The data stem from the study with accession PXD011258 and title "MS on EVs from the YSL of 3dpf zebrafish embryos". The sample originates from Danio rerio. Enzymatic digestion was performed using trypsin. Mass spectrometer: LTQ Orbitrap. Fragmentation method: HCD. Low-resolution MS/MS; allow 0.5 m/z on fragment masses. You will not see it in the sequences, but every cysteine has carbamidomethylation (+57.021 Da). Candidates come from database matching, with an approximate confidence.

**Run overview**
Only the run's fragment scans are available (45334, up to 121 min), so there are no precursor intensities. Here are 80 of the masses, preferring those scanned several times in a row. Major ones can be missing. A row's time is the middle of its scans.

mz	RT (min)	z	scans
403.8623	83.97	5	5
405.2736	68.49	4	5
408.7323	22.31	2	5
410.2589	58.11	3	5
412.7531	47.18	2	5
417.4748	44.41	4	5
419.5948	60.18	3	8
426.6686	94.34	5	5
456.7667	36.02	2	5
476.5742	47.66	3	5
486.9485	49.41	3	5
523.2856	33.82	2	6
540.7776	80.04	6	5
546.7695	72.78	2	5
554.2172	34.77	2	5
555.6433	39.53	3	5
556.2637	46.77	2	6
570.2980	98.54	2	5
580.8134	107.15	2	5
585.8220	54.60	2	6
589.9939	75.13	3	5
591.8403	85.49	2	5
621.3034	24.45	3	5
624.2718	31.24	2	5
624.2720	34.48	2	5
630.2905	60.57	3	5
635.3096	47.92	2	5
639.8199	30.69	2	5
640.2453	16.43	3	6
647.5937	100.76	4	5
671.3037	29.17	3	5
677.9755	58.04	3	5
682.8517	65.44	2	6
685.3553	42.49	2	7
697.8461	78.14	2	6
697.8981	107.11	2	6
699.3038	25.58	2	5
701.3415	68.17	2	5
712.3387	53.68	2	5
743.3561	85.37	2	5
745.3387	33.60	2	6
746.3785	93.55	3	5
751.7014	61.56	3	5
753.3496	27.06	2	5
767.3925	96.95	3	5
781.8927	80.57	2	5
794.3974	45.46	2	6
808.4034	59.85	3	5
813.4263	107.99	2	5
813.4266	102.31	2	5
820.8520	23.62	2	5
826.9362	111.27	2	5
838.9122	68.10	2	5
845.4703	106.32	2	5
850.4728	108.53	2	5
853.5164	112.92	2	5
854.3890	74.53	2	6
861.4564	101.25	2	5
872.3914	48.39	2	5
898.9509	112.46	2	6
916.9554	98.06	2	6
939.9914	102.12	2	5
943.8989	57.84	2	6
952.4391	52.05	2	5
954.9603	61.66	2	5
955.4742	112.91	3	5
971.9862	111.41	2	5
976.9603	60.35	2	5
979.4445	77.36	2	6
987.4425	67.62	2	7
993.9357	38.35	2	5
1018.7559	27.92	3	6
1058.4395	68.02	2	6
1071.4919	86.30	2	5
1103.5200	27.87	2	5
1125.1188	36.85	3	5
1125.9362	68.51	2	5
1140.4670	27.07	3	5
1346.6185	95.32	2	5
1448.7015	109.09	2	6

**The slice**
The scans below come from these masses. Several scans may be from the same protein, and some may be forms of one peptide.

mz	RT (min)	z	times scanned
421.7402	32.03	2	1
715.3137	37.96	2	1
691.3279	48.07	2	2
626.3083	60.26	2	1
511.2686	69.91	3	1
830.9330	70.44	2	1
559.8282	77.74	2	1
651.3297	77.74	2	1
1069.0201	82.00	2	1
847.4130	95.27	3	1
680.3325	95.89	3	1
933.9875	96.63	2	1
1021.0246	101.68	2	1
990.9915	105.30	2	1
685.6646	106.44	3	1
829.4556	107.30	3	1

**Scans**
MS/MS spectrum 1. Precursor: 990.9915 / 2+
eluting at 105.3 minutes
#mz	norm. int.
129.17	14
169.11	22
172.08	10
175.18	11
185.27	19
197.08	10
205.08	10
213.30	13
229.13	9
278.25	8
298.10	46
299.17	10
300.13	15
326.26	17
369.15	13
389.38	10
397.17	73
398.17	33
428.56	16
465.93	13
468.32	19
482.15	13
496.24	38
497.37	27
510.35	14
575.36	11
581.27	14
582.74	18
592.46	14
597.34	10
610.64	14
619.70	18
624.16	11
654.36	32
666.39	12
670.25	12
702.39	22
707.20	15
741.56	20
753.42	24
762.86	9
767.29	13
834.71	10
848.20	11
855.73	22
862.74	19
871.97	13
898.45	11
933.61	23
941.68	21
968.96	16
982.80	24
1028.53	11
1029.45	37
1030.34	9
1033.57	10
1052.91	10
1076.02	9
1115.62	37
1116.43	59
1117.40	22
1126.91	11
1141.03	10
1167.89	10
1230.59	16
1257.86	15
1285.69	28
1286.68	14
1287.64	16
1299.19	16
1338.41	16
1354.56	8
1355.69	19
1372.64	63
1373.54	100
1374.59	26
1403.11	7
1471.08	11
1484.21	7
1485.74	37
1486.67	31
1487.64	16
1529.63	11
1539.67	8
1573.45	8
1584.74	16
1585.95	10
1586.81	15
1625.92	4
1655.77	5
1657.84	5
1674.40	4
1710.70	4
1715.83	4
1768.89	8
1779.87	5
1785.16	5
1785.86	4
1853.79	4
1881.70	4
Peak assignments:
175.18 y1
1028.53 y8
1115.62 y9
1285.69 y11
1372.64 y12
1485.74 y13
1584.74 y14
1655.77 y15
1881.70 y17
941.68 y17^2+
197.08 b2
326.26 b3
397.17 b4
496.24 b5
753.42 b8
1354.56 y12-H2O
1355.69 y12-NH3
169.11 a2
298.10 a3
369.15 a4
468.32 a5
581.27 a6
1286.68 y11 iso1
1486.67 y13 iso1
Candidates, best first:
- VPEAVISGLSPGEEYMFR (almost certain, 99%)
From: Titin isoform X1 (ttn.1, A0AC58GHJ4)

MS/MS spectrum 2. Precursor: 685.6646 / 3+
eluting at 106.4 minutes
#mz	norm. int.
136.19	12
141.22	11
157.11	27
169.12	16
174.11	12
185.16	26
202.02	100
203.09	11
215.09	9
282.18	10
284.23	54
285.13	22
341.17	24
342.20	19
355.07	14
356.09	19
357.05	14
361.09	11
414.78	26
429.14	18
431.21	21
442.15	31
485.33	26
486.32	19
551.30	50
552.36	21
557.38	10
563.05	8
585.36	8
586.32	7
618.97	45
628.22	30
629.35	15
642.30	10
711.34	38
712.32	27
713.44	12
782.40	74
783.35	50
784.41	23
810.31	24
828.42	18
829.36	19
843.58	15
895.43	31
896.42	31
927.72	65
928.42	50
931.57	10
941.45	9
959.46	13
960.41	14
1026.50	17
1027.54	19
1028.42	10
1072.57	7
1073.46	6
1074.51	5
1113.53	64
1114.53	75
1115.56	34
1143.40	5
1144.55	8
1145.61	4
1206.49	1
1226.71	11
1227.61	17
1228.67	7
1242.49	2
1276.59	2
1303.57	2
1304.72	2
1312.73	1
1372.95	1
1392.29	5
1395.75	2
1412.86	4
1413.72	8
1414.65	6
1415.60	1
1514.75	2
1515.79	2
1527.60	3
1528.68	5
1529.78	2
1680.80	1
Peak assignments:
284.23 y2
341.17 y3
551.30 y5
711.34 y6
356.09 y6^2+
782.40 y7
895.43 y8
1026.50 y9
1113.53 y10
557.38 y10^2+
1226.71 y11
1412.86 y12
1527.60 y13
843.58 y15^2+
927.72 y17^2+
618.97 y17^3+
202.02 b2
829.36 b8
1395.75 y12-NH3
282.18 b3-NH3
1143.40 b11-NH3
628.22 b12-H2O^2+
174.11 a2
552.36 y5 iso1
Candidates, best first:
- SNPAGTDWISMIACPIGHK (almost certain, 99%)
From: a variant or close relative of Fish-egg lectin-like isoform X1 (si:ch211-251f6.7, A0AC58GIX1)

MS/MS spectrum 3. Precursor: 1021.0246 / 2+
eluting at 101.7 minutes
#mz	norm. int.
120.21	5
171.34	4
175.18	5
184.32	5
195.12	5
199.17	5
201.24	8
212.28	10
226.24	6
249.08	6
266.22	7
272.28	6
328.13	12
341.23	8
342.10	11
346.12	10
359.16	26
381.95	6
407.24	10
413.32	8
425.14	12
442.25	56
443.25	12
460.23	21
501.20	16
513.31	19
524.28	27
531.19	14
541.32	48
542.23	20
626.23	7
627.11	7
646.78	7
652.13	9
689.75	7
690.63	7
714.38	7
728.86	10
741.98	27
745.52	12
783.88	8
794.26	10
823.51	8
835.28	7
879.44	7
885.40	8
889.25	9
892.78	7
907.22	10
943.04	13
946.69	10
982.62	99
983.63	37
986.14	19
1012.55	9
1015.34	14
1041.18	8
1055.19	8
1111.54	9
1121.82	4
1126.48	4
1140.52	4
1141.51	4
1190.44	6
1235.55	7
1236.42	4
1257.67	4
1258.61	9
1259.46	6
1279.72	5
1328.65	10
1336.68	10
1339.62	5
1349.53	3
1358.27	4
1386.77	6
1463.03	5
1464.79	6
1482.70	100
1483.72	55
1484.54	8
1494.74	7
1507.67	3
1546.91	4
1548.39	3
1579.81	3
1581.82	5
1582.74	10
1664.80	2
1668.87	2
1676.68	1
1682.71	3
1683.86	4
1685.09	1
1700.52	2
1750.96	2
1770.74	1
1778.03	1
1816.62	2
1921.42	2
Peak assignments:
885.40 y8
982.62 y9
1257.67 y11
1328.65 y12
1482.70 y14
741.98 y14^2+
1581.82 y15
212.28 b2
359.16 b3
460.23 b4
1464.79 y14-H2O
1664.80 y16-H2O
195.12 b2-NH3
341.23 b3-H2O
342.10 b3-NH3
442.25 b4-H2O
541.32 b5-H2O
1235.55 b12-H2O
120.21 Imm-F
983.63 y9 iso1
1236.42 b12-H2O iso1
1483.72 y14 iso1
Candidates, best first:
- NPFTVPGACDPPVLTNITK (almost certain, 99%)
From: Titin isoform X1 (ttn.1, A0AC58GHJ4)

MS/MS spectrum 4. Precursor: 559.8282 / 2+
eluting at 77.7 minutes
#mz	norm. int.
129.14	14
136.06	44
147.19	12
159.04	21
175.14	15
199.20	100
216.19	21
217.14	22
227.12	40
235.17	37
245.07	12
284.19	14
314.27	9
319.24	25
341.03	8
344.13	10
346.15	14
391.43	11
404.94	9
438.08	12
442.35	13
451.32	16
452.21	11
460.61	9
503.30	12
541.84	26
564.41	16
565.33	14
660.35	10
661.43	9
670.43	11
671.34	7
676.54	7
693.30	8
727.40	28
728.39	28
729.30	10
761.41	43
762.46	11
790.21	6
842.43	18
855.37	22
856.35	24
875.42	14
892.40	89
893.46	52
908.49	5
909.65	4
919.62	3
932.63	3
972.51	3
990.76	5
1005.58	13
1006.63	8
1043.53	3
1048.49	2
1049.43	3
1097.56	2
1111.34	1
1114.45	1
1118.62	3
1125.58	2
Peak assignments:
147.19 y1
319.24 y3
660.35 y6
761.41 y7
892.40 y8
1005.58 y9
503.30 y9^2+
227.12 b2
972.51 b9
129.14 y1-H2O
875.42 y8-NH3
199.20 a2
762.46 y7 iso1
893.46 y8 iso1
1006.63 y9 iso1
Candidates, best first:
- IIMTELVTAK (almost certain, 99%)
From: Titin isoform X1 (ttn.1, A0AC58GHJ4)

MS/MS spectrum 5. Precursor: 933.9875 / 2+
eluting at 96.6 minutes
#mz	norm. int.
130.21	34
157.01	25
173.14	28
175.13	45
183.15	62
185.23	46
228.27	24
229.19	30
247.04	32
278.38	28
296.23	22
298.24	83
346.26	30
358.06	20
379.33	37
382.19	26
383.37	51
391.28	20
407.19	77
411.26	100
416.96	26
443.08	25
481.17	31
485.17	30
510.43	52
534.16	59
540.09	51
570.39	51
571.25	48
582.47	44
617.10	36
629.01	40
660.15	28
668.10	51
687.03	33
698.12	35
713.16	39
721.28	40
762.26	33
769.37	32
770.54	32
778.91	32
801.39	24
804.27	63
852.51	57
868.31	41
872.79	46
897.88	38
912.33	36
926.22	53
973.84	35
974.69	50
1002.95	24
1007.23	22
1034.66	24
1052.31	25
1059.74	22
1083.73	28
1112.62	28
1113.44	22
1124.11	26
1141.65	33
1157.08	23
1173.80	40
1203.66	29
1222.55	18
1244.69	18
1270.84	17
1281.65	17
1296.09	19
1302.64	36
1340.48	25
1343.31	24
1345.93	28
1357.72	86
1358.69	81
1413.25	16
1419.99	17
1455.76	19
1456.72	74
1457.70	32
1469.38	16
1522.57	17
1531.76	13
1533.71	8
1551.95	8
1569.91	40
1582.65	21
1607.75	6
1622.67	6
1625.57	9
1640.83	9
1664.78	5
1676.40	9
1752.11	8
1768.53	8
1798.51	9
Peak assignments:
407.19 y3
570.39 y4
769.37 y6
868.31 y7
1141.65 y9
1270.84 y10
1357.72 y11
1456.72 y12
1569.91 y13
185.23 b2
298.24 b3
411.26 b4
510.43 b5
1551.95 y13-H2O
1664.78 y14-H2O
157.01 a2
1358.69 y11 iso1
1457.70 y12 iso1
Candidates, best first:
- SPILVSECIVAQYPYK (almost certain, 99%)
From: Titin isoform X1 (ttn.1, A0AC58GHJ4)

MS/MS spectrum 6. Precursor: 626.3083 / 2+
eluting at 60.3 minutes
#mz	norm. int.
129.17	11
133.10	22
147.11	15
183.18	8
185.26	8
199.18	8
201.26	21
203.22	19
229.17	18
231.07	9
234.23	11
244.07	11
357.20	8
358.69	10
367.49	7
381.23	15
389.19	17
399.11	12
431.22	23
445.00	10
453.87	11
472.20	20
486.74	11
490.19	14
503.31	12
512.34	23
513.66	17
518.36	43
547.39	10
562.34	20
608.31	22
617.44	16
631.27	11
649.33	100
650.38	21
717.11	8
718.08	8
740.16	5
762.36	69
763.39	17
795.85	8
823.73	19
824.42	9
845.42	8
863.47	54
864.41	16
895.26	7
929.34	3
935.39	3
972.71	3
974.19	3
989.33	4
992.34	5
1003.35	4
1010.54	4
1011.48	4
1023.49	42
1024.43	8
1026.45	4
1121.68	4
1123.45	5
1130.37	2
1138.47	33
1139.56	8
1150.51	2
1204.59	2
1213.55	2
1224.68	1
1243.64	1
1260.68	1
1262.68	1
Peak assignments:
147.11 y1
431.22 y4
518.36 y5
649.33 y6
762.36 y7
863.47 y8
1023.49 y9
512.34 y9^2+
1138.47 y10
229.17 b2
389.19 b3
490.19 b4
992.34 b9
129.17 y1-H2O
357.20 y3-NH3
631.27 y6-H2O
845.42 y8-H2O
503.31 y9-H2O^2+
472.20 b4-H2O
201.26 a2
617.44 precursor-H2O^2+
650.38 y6 iso1
763.39 y7 iso1
864.41 y8 iso1
1024.43 y9 iso1
1139.56 y10 iso1
Candidates, best first:
- LDCTIMSGNLK (almost certain, 99%)
From: a variant or close relative of Fish-egg lectin-like isoform X1 (si:ch211-251f6.7, A0AC58GIX1)

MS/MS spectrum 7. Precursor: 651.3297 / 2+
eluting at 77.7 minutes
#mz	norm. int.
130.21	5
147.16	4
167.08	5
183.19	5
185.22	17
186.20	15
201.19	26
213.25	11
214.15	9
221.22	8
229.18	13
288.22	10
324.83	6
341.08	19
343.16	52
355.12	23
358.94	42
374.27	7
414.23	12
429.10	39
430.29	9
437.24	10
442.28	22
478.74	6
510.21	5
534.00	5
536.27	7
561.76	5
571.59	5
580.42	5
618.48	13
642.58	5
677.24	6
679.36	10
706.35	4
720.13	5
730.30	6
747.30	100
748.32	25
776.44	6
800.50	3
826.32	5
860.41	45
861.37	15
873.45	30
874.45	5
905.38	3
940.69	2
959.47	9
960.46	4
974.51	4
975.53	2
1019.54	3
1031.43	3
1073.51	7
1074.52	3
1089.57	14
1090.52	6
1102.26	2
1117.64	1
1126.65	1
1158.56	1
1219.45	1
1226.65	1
Peak assignments:
288.22 y2
747.30 y6
374.27 y6^2+
860.41 y7
959.47 y8
1073.51 y9
229.18 b2
343.16 b3
442.28 b4
730.30 y6-NH3
201.19 a2
414.23 a4
748.32 y6 iso1
861.37 y7 iso1
960.46 y8 iso1
1074.52 y9 iso1
Candidates, best first:
- DINVLPSCDLR (almost certain, 99%)
From: Titin isoform X1 (ttn.1, A0AC58GHJ4)

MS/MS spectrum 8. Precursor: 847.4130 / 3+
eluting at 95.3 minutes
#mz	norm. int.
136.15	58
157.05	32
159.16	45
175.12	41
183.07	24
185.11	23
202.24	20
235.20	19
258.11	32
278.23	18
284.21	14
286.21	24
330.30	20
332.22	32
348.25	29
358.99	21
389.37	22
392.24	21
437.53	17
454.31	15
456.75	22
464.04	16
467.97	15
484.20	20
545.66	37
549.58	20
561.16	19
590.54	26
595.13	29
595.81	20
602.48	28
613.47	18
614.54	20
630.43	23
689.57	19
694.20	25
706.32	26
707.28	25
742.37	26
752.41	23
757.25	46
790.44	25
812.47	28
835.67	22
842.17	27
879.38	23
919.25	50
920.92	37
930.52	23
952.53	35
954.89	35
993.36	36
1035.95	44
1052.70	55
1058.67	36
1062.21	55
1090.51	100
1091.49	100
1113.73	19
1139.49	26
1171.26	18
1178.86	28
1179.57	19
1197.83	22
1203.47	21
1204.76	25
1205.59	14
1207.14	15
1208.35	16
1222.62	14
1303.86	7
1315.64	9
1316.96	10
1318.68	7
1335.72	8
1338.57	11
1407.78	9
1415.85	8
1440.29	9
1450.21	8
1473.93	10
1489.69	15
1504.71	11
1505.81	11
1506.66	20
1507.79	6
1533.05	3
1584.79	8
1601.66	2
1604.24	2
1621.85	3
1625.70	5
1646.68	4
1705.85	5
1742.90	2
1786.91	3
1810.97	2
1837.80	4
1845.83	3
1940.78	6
Peak assignments:
175.12 y1
742.37 y5
879.38 y6
993.36 y7
1090.51 y8
545.66 y8^2+
1203.47 y9
602.48 y9^2+
1504.71 y12
1178.86 y20^2+
185.11 b2
348.25 b3
1052.70 y18-H2O^2+
157.05 a2
136.15 Imm-Y
1505.81 y12 iso1
Candidates, best first:
- SPYAGTQMTVTSLLPNHEYQFR (almost certain, 99%)
From: Titin isoform X1 (ttn.1, A0AC58GHJ4)

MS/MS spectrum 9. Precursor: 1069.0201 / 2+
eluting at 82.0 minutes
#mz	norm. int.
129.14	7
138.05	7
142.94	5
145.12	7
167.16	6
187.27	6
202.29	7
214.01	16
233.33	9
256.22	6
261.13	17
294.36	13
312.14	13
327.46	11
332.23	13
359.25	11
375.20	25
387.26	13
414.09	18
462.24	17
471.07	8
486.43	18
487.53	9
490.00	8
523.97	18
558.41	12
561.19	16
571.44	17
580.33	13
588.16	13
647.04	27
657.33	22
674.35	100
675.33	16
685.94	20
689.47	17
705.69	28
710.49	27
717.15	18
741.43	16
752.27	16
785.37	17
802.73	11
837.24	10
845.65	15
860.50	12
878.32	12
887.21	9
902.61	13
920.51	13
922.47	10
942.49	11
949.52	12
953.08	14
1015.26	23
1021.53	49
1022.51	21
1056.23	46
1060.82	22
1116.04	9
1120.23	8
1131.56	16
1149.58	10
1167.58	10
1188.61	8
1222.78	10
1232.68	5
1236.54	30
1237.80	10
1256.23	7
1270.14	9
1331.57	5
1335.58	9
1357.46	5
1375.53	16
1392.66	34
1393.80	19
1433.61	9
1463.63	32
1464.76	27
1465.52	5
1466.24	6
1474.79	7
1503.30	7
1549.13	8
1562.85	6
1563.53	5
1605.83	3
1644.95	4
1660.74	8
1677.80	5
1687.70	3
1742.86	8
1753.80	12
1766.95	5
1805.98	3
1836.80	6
Peak assignments:
375.20 y3
837.24 y7
1021.53 y9
1149.58 y10
1236.54 y11
1335.58 y12
1392.66 y13
1463.63 y14
1562.85 y15
1805.98 y17
261.13 b2
332.23 b3
129.14 y1-H2O
1131.56 y10-H2O
785.37 b8-NH3
657.33 b6-NH3 or y6-NH3
674.35 y6 or b6
1022.51 y9 iso1
1393.80 y13 iso1
1464.76 y14 iso1
Candidates, best first:
- IFAENVAGVSQPSYPSDPMK (almost certain, 99%)
From: Titin isoform X1 (ttn.1, A0AC58GHJ4)

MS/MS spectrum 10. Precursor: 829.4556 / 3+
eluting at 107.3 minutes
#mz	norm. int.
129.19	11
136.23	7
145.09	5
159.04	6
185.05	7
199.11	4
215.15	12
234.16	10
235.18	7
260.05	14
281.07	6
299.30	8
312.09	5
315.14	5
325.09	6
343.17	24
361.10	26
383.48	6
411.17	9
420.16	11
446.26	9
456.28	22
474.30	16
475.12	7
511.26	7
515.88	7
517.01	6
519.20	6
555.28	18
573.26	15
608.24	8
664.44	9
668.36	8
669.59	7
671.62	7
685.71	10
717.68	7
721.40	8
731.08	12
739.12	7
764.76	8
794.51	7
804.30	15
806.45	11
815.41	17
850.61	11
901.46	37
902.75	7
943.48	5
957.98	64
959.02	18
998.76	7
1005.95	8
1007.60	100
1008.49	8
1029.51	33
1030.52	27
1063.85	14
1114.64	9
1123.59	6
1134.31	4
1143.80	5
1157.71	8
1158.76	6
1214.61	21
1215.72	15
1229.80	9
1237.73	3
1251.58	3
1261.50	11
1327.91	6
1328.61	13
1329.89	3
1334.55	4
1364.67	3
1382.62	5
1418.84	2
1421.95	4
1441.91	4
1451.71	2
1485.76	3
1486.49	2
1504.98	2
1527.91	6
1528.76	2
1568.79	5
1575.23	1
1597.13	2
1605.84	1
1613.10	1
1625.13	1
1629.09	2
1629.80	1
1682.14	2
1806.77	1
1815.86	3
Peak assignments:
234.16 y2
420.16 y3
519.20 y4
804.30 y7
1029.51 y9
1157.71 y10
1214.61 y11
664.44 y12^2+
721.40 y13^2+
1527.91 y14
815.41 y15^2+
850.61 y16^2+
901.46 y17^2+
957.98 y18^2+
1063.85 y20^2+
145.09 b2
260.05 b3
361.10 b4
474.30 b5
573.26 b6
343.17 b4-H2O
555.28 b6-H2O
668.36 b7-H2O
446.26 a5
806.45 y15-NH3^2+ or y15-H2O^2+
159.04 Imm-W
475.12 b5 iso1
1030.52 y9 iso1
1158.76 y10 iso1
1215.72 y11 iso1
1528.76 y14 iso1
Candidates, best first:
- SGDTIVITATSILGKPQPTSVWSK (almost certain, 99%)
From: Titin isoform X1 (ttn.1, A0AC58GHJ4)

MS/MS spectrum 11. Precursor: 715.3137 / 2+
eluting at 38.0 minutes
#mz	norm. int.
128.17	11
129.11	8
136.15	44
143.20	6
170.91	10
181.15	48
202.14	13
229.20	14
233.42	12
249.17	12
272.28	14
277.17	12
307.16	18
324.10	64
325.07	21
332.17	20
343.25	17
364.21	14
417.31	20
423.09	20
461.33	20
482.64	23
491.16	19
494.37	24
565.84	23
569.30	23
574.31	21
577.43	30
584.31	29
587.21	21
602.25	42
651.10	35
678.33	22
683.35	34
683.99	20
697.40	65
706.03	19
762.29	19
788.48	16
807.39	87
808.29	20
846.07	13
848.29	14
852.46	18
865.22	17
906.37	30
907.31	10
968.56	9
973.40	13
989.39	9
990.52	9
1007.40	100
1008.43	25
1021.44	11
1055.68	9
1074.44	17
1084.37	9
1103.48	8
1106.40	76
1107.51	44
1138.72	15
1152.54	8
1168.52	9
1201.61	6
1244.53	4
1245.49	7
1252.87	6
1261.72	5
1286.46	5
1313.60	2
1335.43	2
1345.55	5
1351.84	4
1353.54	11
Peak assignments:
678.33 y6
807.39 y7
906.37 y8
1007.40 y9
1106.40 y10
324.10 b2
423.09 b3
229.20 y2-NH3
989.39 y9-H2O
848.29 b7-H2O
808.29 y7 iso1
907.31 y8 iso1
1008.43 y9 iso1
1107.51 y10 iso1
Candidates, best first:
- YCVTVENCTGAR (highly likely, 90%)
From: Titin isoform X1 (ttn.1, A0AC58GHJ4)

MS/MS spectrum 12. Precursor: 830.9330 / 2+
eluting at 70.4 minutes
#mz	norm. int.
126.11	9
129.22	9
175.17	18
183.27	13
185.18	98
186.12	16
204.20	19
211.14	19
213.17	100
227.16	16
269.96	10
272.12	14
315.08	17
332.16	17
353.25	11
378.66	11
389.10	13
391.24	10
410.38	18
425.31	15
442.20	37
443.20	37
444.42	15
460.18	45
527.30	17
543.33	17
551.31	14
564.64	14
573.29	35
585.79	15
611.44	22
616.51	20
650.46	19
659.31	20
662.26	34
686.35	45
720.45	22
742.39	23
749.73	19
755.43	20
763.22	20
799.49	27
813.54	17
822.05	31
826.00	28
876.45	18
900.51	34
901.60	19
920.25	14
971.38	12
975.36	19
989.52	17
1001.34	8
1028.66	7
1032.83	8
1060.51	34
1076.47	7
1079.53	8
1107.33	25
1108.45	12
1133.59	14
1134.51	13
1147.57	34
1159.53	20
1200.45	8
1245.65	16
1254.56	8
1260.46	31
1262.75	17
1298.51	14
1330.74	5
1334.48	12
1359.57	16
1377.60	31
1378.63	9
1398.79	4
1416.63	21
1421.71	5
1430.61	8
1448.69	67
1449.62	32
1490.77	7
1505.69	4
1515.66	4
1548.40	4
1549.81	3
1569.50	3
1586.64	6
Peak assignments:
204.20 y2
332.16 y3
460.18 y4
573.29 y5
686.35 y6
799.49 y7
900.51 y8
1060.51 y9
1147.57 y10
1377.60 y12
1448.69 y13
213.17 b2
975.36 b9
315.08 y3-NH3
442.20 y4-H2O
1359.57 y12-H2O
1430.61 y13-H2O
185.18 a2
822.05 precursor-H2O^2+
901.60 y8 iso1
1378.63 y12 iso1
1449.62 y13 iso1
Candidates, best first:
- LVADDSCTLLIQQGK (almost certain, 99%)
From: Titin isoform X1 (ttn.1, A0AC58GHJ4)

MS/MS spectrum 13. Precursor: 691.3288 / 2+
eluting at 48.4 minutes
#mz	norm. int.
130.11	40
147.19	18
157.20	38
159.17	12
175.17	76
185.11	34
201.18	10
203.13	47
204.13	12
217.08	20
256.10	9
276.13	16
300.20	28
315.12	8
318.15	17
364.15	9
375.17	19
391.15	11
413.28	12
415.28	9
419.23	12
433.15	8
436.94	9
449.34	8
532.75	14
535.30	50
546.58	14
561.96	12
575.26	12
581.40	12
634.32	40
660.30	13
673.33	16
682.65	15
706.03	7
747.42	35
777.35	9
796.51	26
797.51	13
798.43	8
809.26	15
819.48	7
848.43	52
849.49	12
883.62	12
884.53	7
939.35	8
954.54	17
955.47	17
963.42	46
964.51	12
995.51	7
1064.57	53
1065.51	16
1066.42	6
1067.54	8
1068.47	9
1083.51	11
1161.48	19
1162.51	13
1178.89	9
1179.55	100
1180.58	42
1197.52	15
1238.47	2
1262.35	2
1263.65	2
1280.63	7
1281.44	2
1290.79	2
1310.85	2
Peak assignments:
147.19 y1
276.13 y2
375.17 y3
535.30 y4
634.32 y5
747.42 y6
848.43 y7
963.42 y8
1064.57 y9
532.75 y9^2+
1179.55 y10
1280.63 y11
203.13 b2
318.15 b3
419.23 b4
130.11 y1-NH3
581.40 y10-H2O^2+
1263.65 y11-NH3
185.11 b2-H2O
300.20 b3-H2O
175.17 a2
391.15 a4
819.48 a8
682.65 precursor-H2O^2+
849.49 y7 iso1
964.51 y8 iso1
1065.51 y9 iso1
1180.58 y10 iso1
1281.44 y11 iso1
Candidates, best first:
- TTDTDTLVCVEK (almost certain, 99%)
From: Titin isoform X1 (ttn.1, A0AC58GHJ4)

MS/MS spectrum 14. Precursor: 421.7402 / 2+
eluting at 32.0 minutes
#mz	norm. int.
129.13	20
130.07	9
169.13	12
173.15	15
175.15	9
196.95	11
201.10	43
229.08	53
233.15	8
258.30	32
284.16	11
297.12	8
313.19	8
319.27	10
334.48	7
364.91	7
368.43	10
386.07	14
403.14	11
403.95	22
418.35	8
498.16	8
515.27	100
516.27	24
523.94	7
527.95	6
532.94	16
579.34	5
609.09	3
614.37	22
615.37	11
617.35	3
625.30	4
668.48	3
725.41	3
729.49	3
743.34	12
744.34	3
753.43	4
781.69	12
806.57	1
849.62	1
Peak assignments:
175.15 y1
319.27 y3
418.35 y4
515.27 y5
258.30 y5^2+
614.37 y6
743.34 y7
229.08 b2
668.48 b7
725.41 y7-H2O
201.10 a2
516.27 y5 iso1
615.37 y6 iso1
744.34 y7 iso1
Candidates, best first:
- VEVPVSGR (almost certain, 99%)
From: Titin isoform X1 (ttn.1, A0AC58GHJ4)

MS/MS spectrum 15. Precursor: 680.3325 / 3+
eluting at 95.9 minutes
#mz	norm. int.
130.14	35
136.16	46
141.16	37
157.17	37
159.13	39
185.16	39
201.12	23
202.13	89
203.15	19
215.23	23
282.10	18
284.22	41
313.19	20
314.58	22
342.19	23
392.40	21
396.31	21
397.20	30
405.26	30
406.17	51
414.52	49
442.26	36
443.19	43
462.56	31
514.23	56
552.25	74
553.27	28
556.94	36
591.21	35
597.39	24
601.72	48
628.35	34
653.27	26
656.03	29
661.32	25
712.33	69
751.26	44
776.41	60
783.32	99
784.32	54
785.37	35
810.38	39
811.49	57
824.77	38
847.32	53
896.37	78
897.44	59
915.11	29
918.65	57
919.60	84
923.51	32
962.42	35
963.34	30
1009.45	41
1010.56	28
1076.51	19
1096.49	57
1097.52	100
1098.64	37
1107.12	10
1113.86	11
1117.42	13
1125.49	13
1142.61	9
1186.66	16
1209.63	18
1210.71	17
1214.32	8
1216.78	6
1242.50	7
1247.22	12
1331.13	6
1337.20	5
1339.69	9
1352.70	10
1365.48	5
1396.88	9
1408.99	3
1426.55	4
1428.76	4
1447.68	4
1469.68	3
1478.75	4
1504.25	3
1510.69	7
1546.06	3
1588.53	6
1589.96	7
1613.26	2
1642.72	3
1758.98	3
Peak assignments:
284.22 y2
552.25 y5
712.33 y6
783.32 y7
392.40 y7^2+
896.37 y8
1009.45 y9
1096.49 y10
1209.63 y11
1510.69 y13
556.94 y15^3+
202.13 b2
1142.61 b11
628.35 b12^2+
282.10 b3-NH3
1125.49 b11-NH3
1469.68 b14-NH3
342.19 a4
159.13 Imm-W
553.27 y5 iso1
784.32 y7 iso1
1010.56 y9 iso1
1210.71 y11 iso1
Candidates, best first:
- SNPAGTDWISIIACPNGHK at M+1 (almost certain, 98%)
From: Fish-egg lectin-like isoform X1 (si:ch211-251f6.7, A0AC58GIX1)

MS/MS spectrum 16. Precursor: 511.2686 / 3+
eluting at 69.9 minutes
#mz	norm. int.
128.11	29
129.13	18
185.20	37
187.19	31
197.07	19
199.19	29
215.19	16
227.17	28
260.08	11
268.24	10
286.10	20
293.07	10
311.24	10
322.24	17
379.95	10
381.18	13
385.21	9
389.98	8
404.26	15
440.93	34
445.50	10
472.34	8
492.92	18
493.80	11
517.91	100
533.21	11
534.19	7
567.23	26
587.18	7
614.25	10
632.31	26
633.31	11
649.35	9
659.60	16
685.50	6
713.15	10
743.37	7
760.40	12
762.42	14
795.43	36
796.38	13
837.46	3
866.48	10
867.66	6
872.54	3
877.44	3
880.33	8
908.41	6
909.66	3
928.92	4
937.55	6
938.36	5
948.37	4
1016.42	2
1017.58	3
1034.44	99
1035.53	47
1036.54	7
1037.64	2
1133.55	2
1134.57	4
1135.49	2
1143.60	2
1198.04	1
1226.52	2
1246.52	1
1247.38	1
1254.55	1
Peak assignments:
322.24 y2
614.25 y4
743.37 y5
880.33 y6
440.93 y6^2+
937.55 y7
1034.44 y8
517.91 y8^2+
1133.55 y9
567.23 y9^2+
1246.52 y10
659.60 y11^2+
215.19 b2
286.10 b3
1016.42 y8-H2O
197.07 b2-H2O
268.24 b3-H2O
381.18 b4-H2O
187.19 a2
1035.53 y8 iso1
Candidates, best first:
- ITALVPGHEYEFR (almost certain, 99%)
From: Titin isoform X1 (ttn.1, A0AC58GHJ4)

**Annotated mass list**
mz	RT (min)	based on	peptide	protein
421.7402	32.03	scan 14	VEVPVSGR	ttn.1
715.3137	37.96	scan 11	YCVTVENCTGAR	ttn.1
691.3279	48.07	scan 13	TTDTDTLVCVEK	ttn.1
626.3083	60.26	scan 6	LDCTIMSGNLK	a variant or close relative of si:ch211-251f6.7
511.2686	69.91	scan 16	ITALVPGHEYEFR	ttn.1
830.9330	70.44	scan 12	LVADDSCTLLIQQGK	ttn.1
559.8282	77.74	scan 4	IIMTELVTAK	ttn.1
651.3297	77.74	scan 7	DINVLPSCDLR	ttn.1
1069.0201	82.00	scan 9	IFAENVAGVSQPSYPSDPMK	ttn.1
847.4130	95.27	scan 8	SPYAGTQMTVTSLLPNHEYQFR	ttn.1
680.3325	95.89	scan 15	SNPAGTDWISIIACPNGHK at M+1	si:ch211-251f6.7
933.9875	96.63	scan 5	SPILVSECIVAQYPYK	ttn.1
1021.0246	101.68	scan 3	NPFTVPGACDPPVLTNITK	ttn.1
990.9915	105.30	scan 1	VPEAVISGLSPGEEYMFR	ttn.1
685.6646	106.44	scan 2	SNPAGTDWISMIACPIGHK	a variant or close relative of si:ch211-251f6.7
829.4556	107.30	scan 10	SGDTIVITATSILGKPQPTSVWSK	ttn.1

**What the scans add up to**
- Scans 1, 3, 4, 5, 7, 8, 9, 10, 11, 12, 13, 14 and 16: 13 peptides of Titin isoform X1 (ttn.1, A0AC58GHJ4). These scans cover residues 10452-10466, 11168-11179, 12058-12077, 12728-12749, 13222-13231, 13805-13823, 14066-14077, 14297-14307, 14715-14738, 15408-15415, 16039-16051, 16428-16445 and 16649-16664 of its 27553 residues.
- Scans 2, 6 and 15: 3 peptides of Fish-egg lectin-like isoform X1 (si:ch211-251f6.7, A0AC58GIX1) or of its close relatives.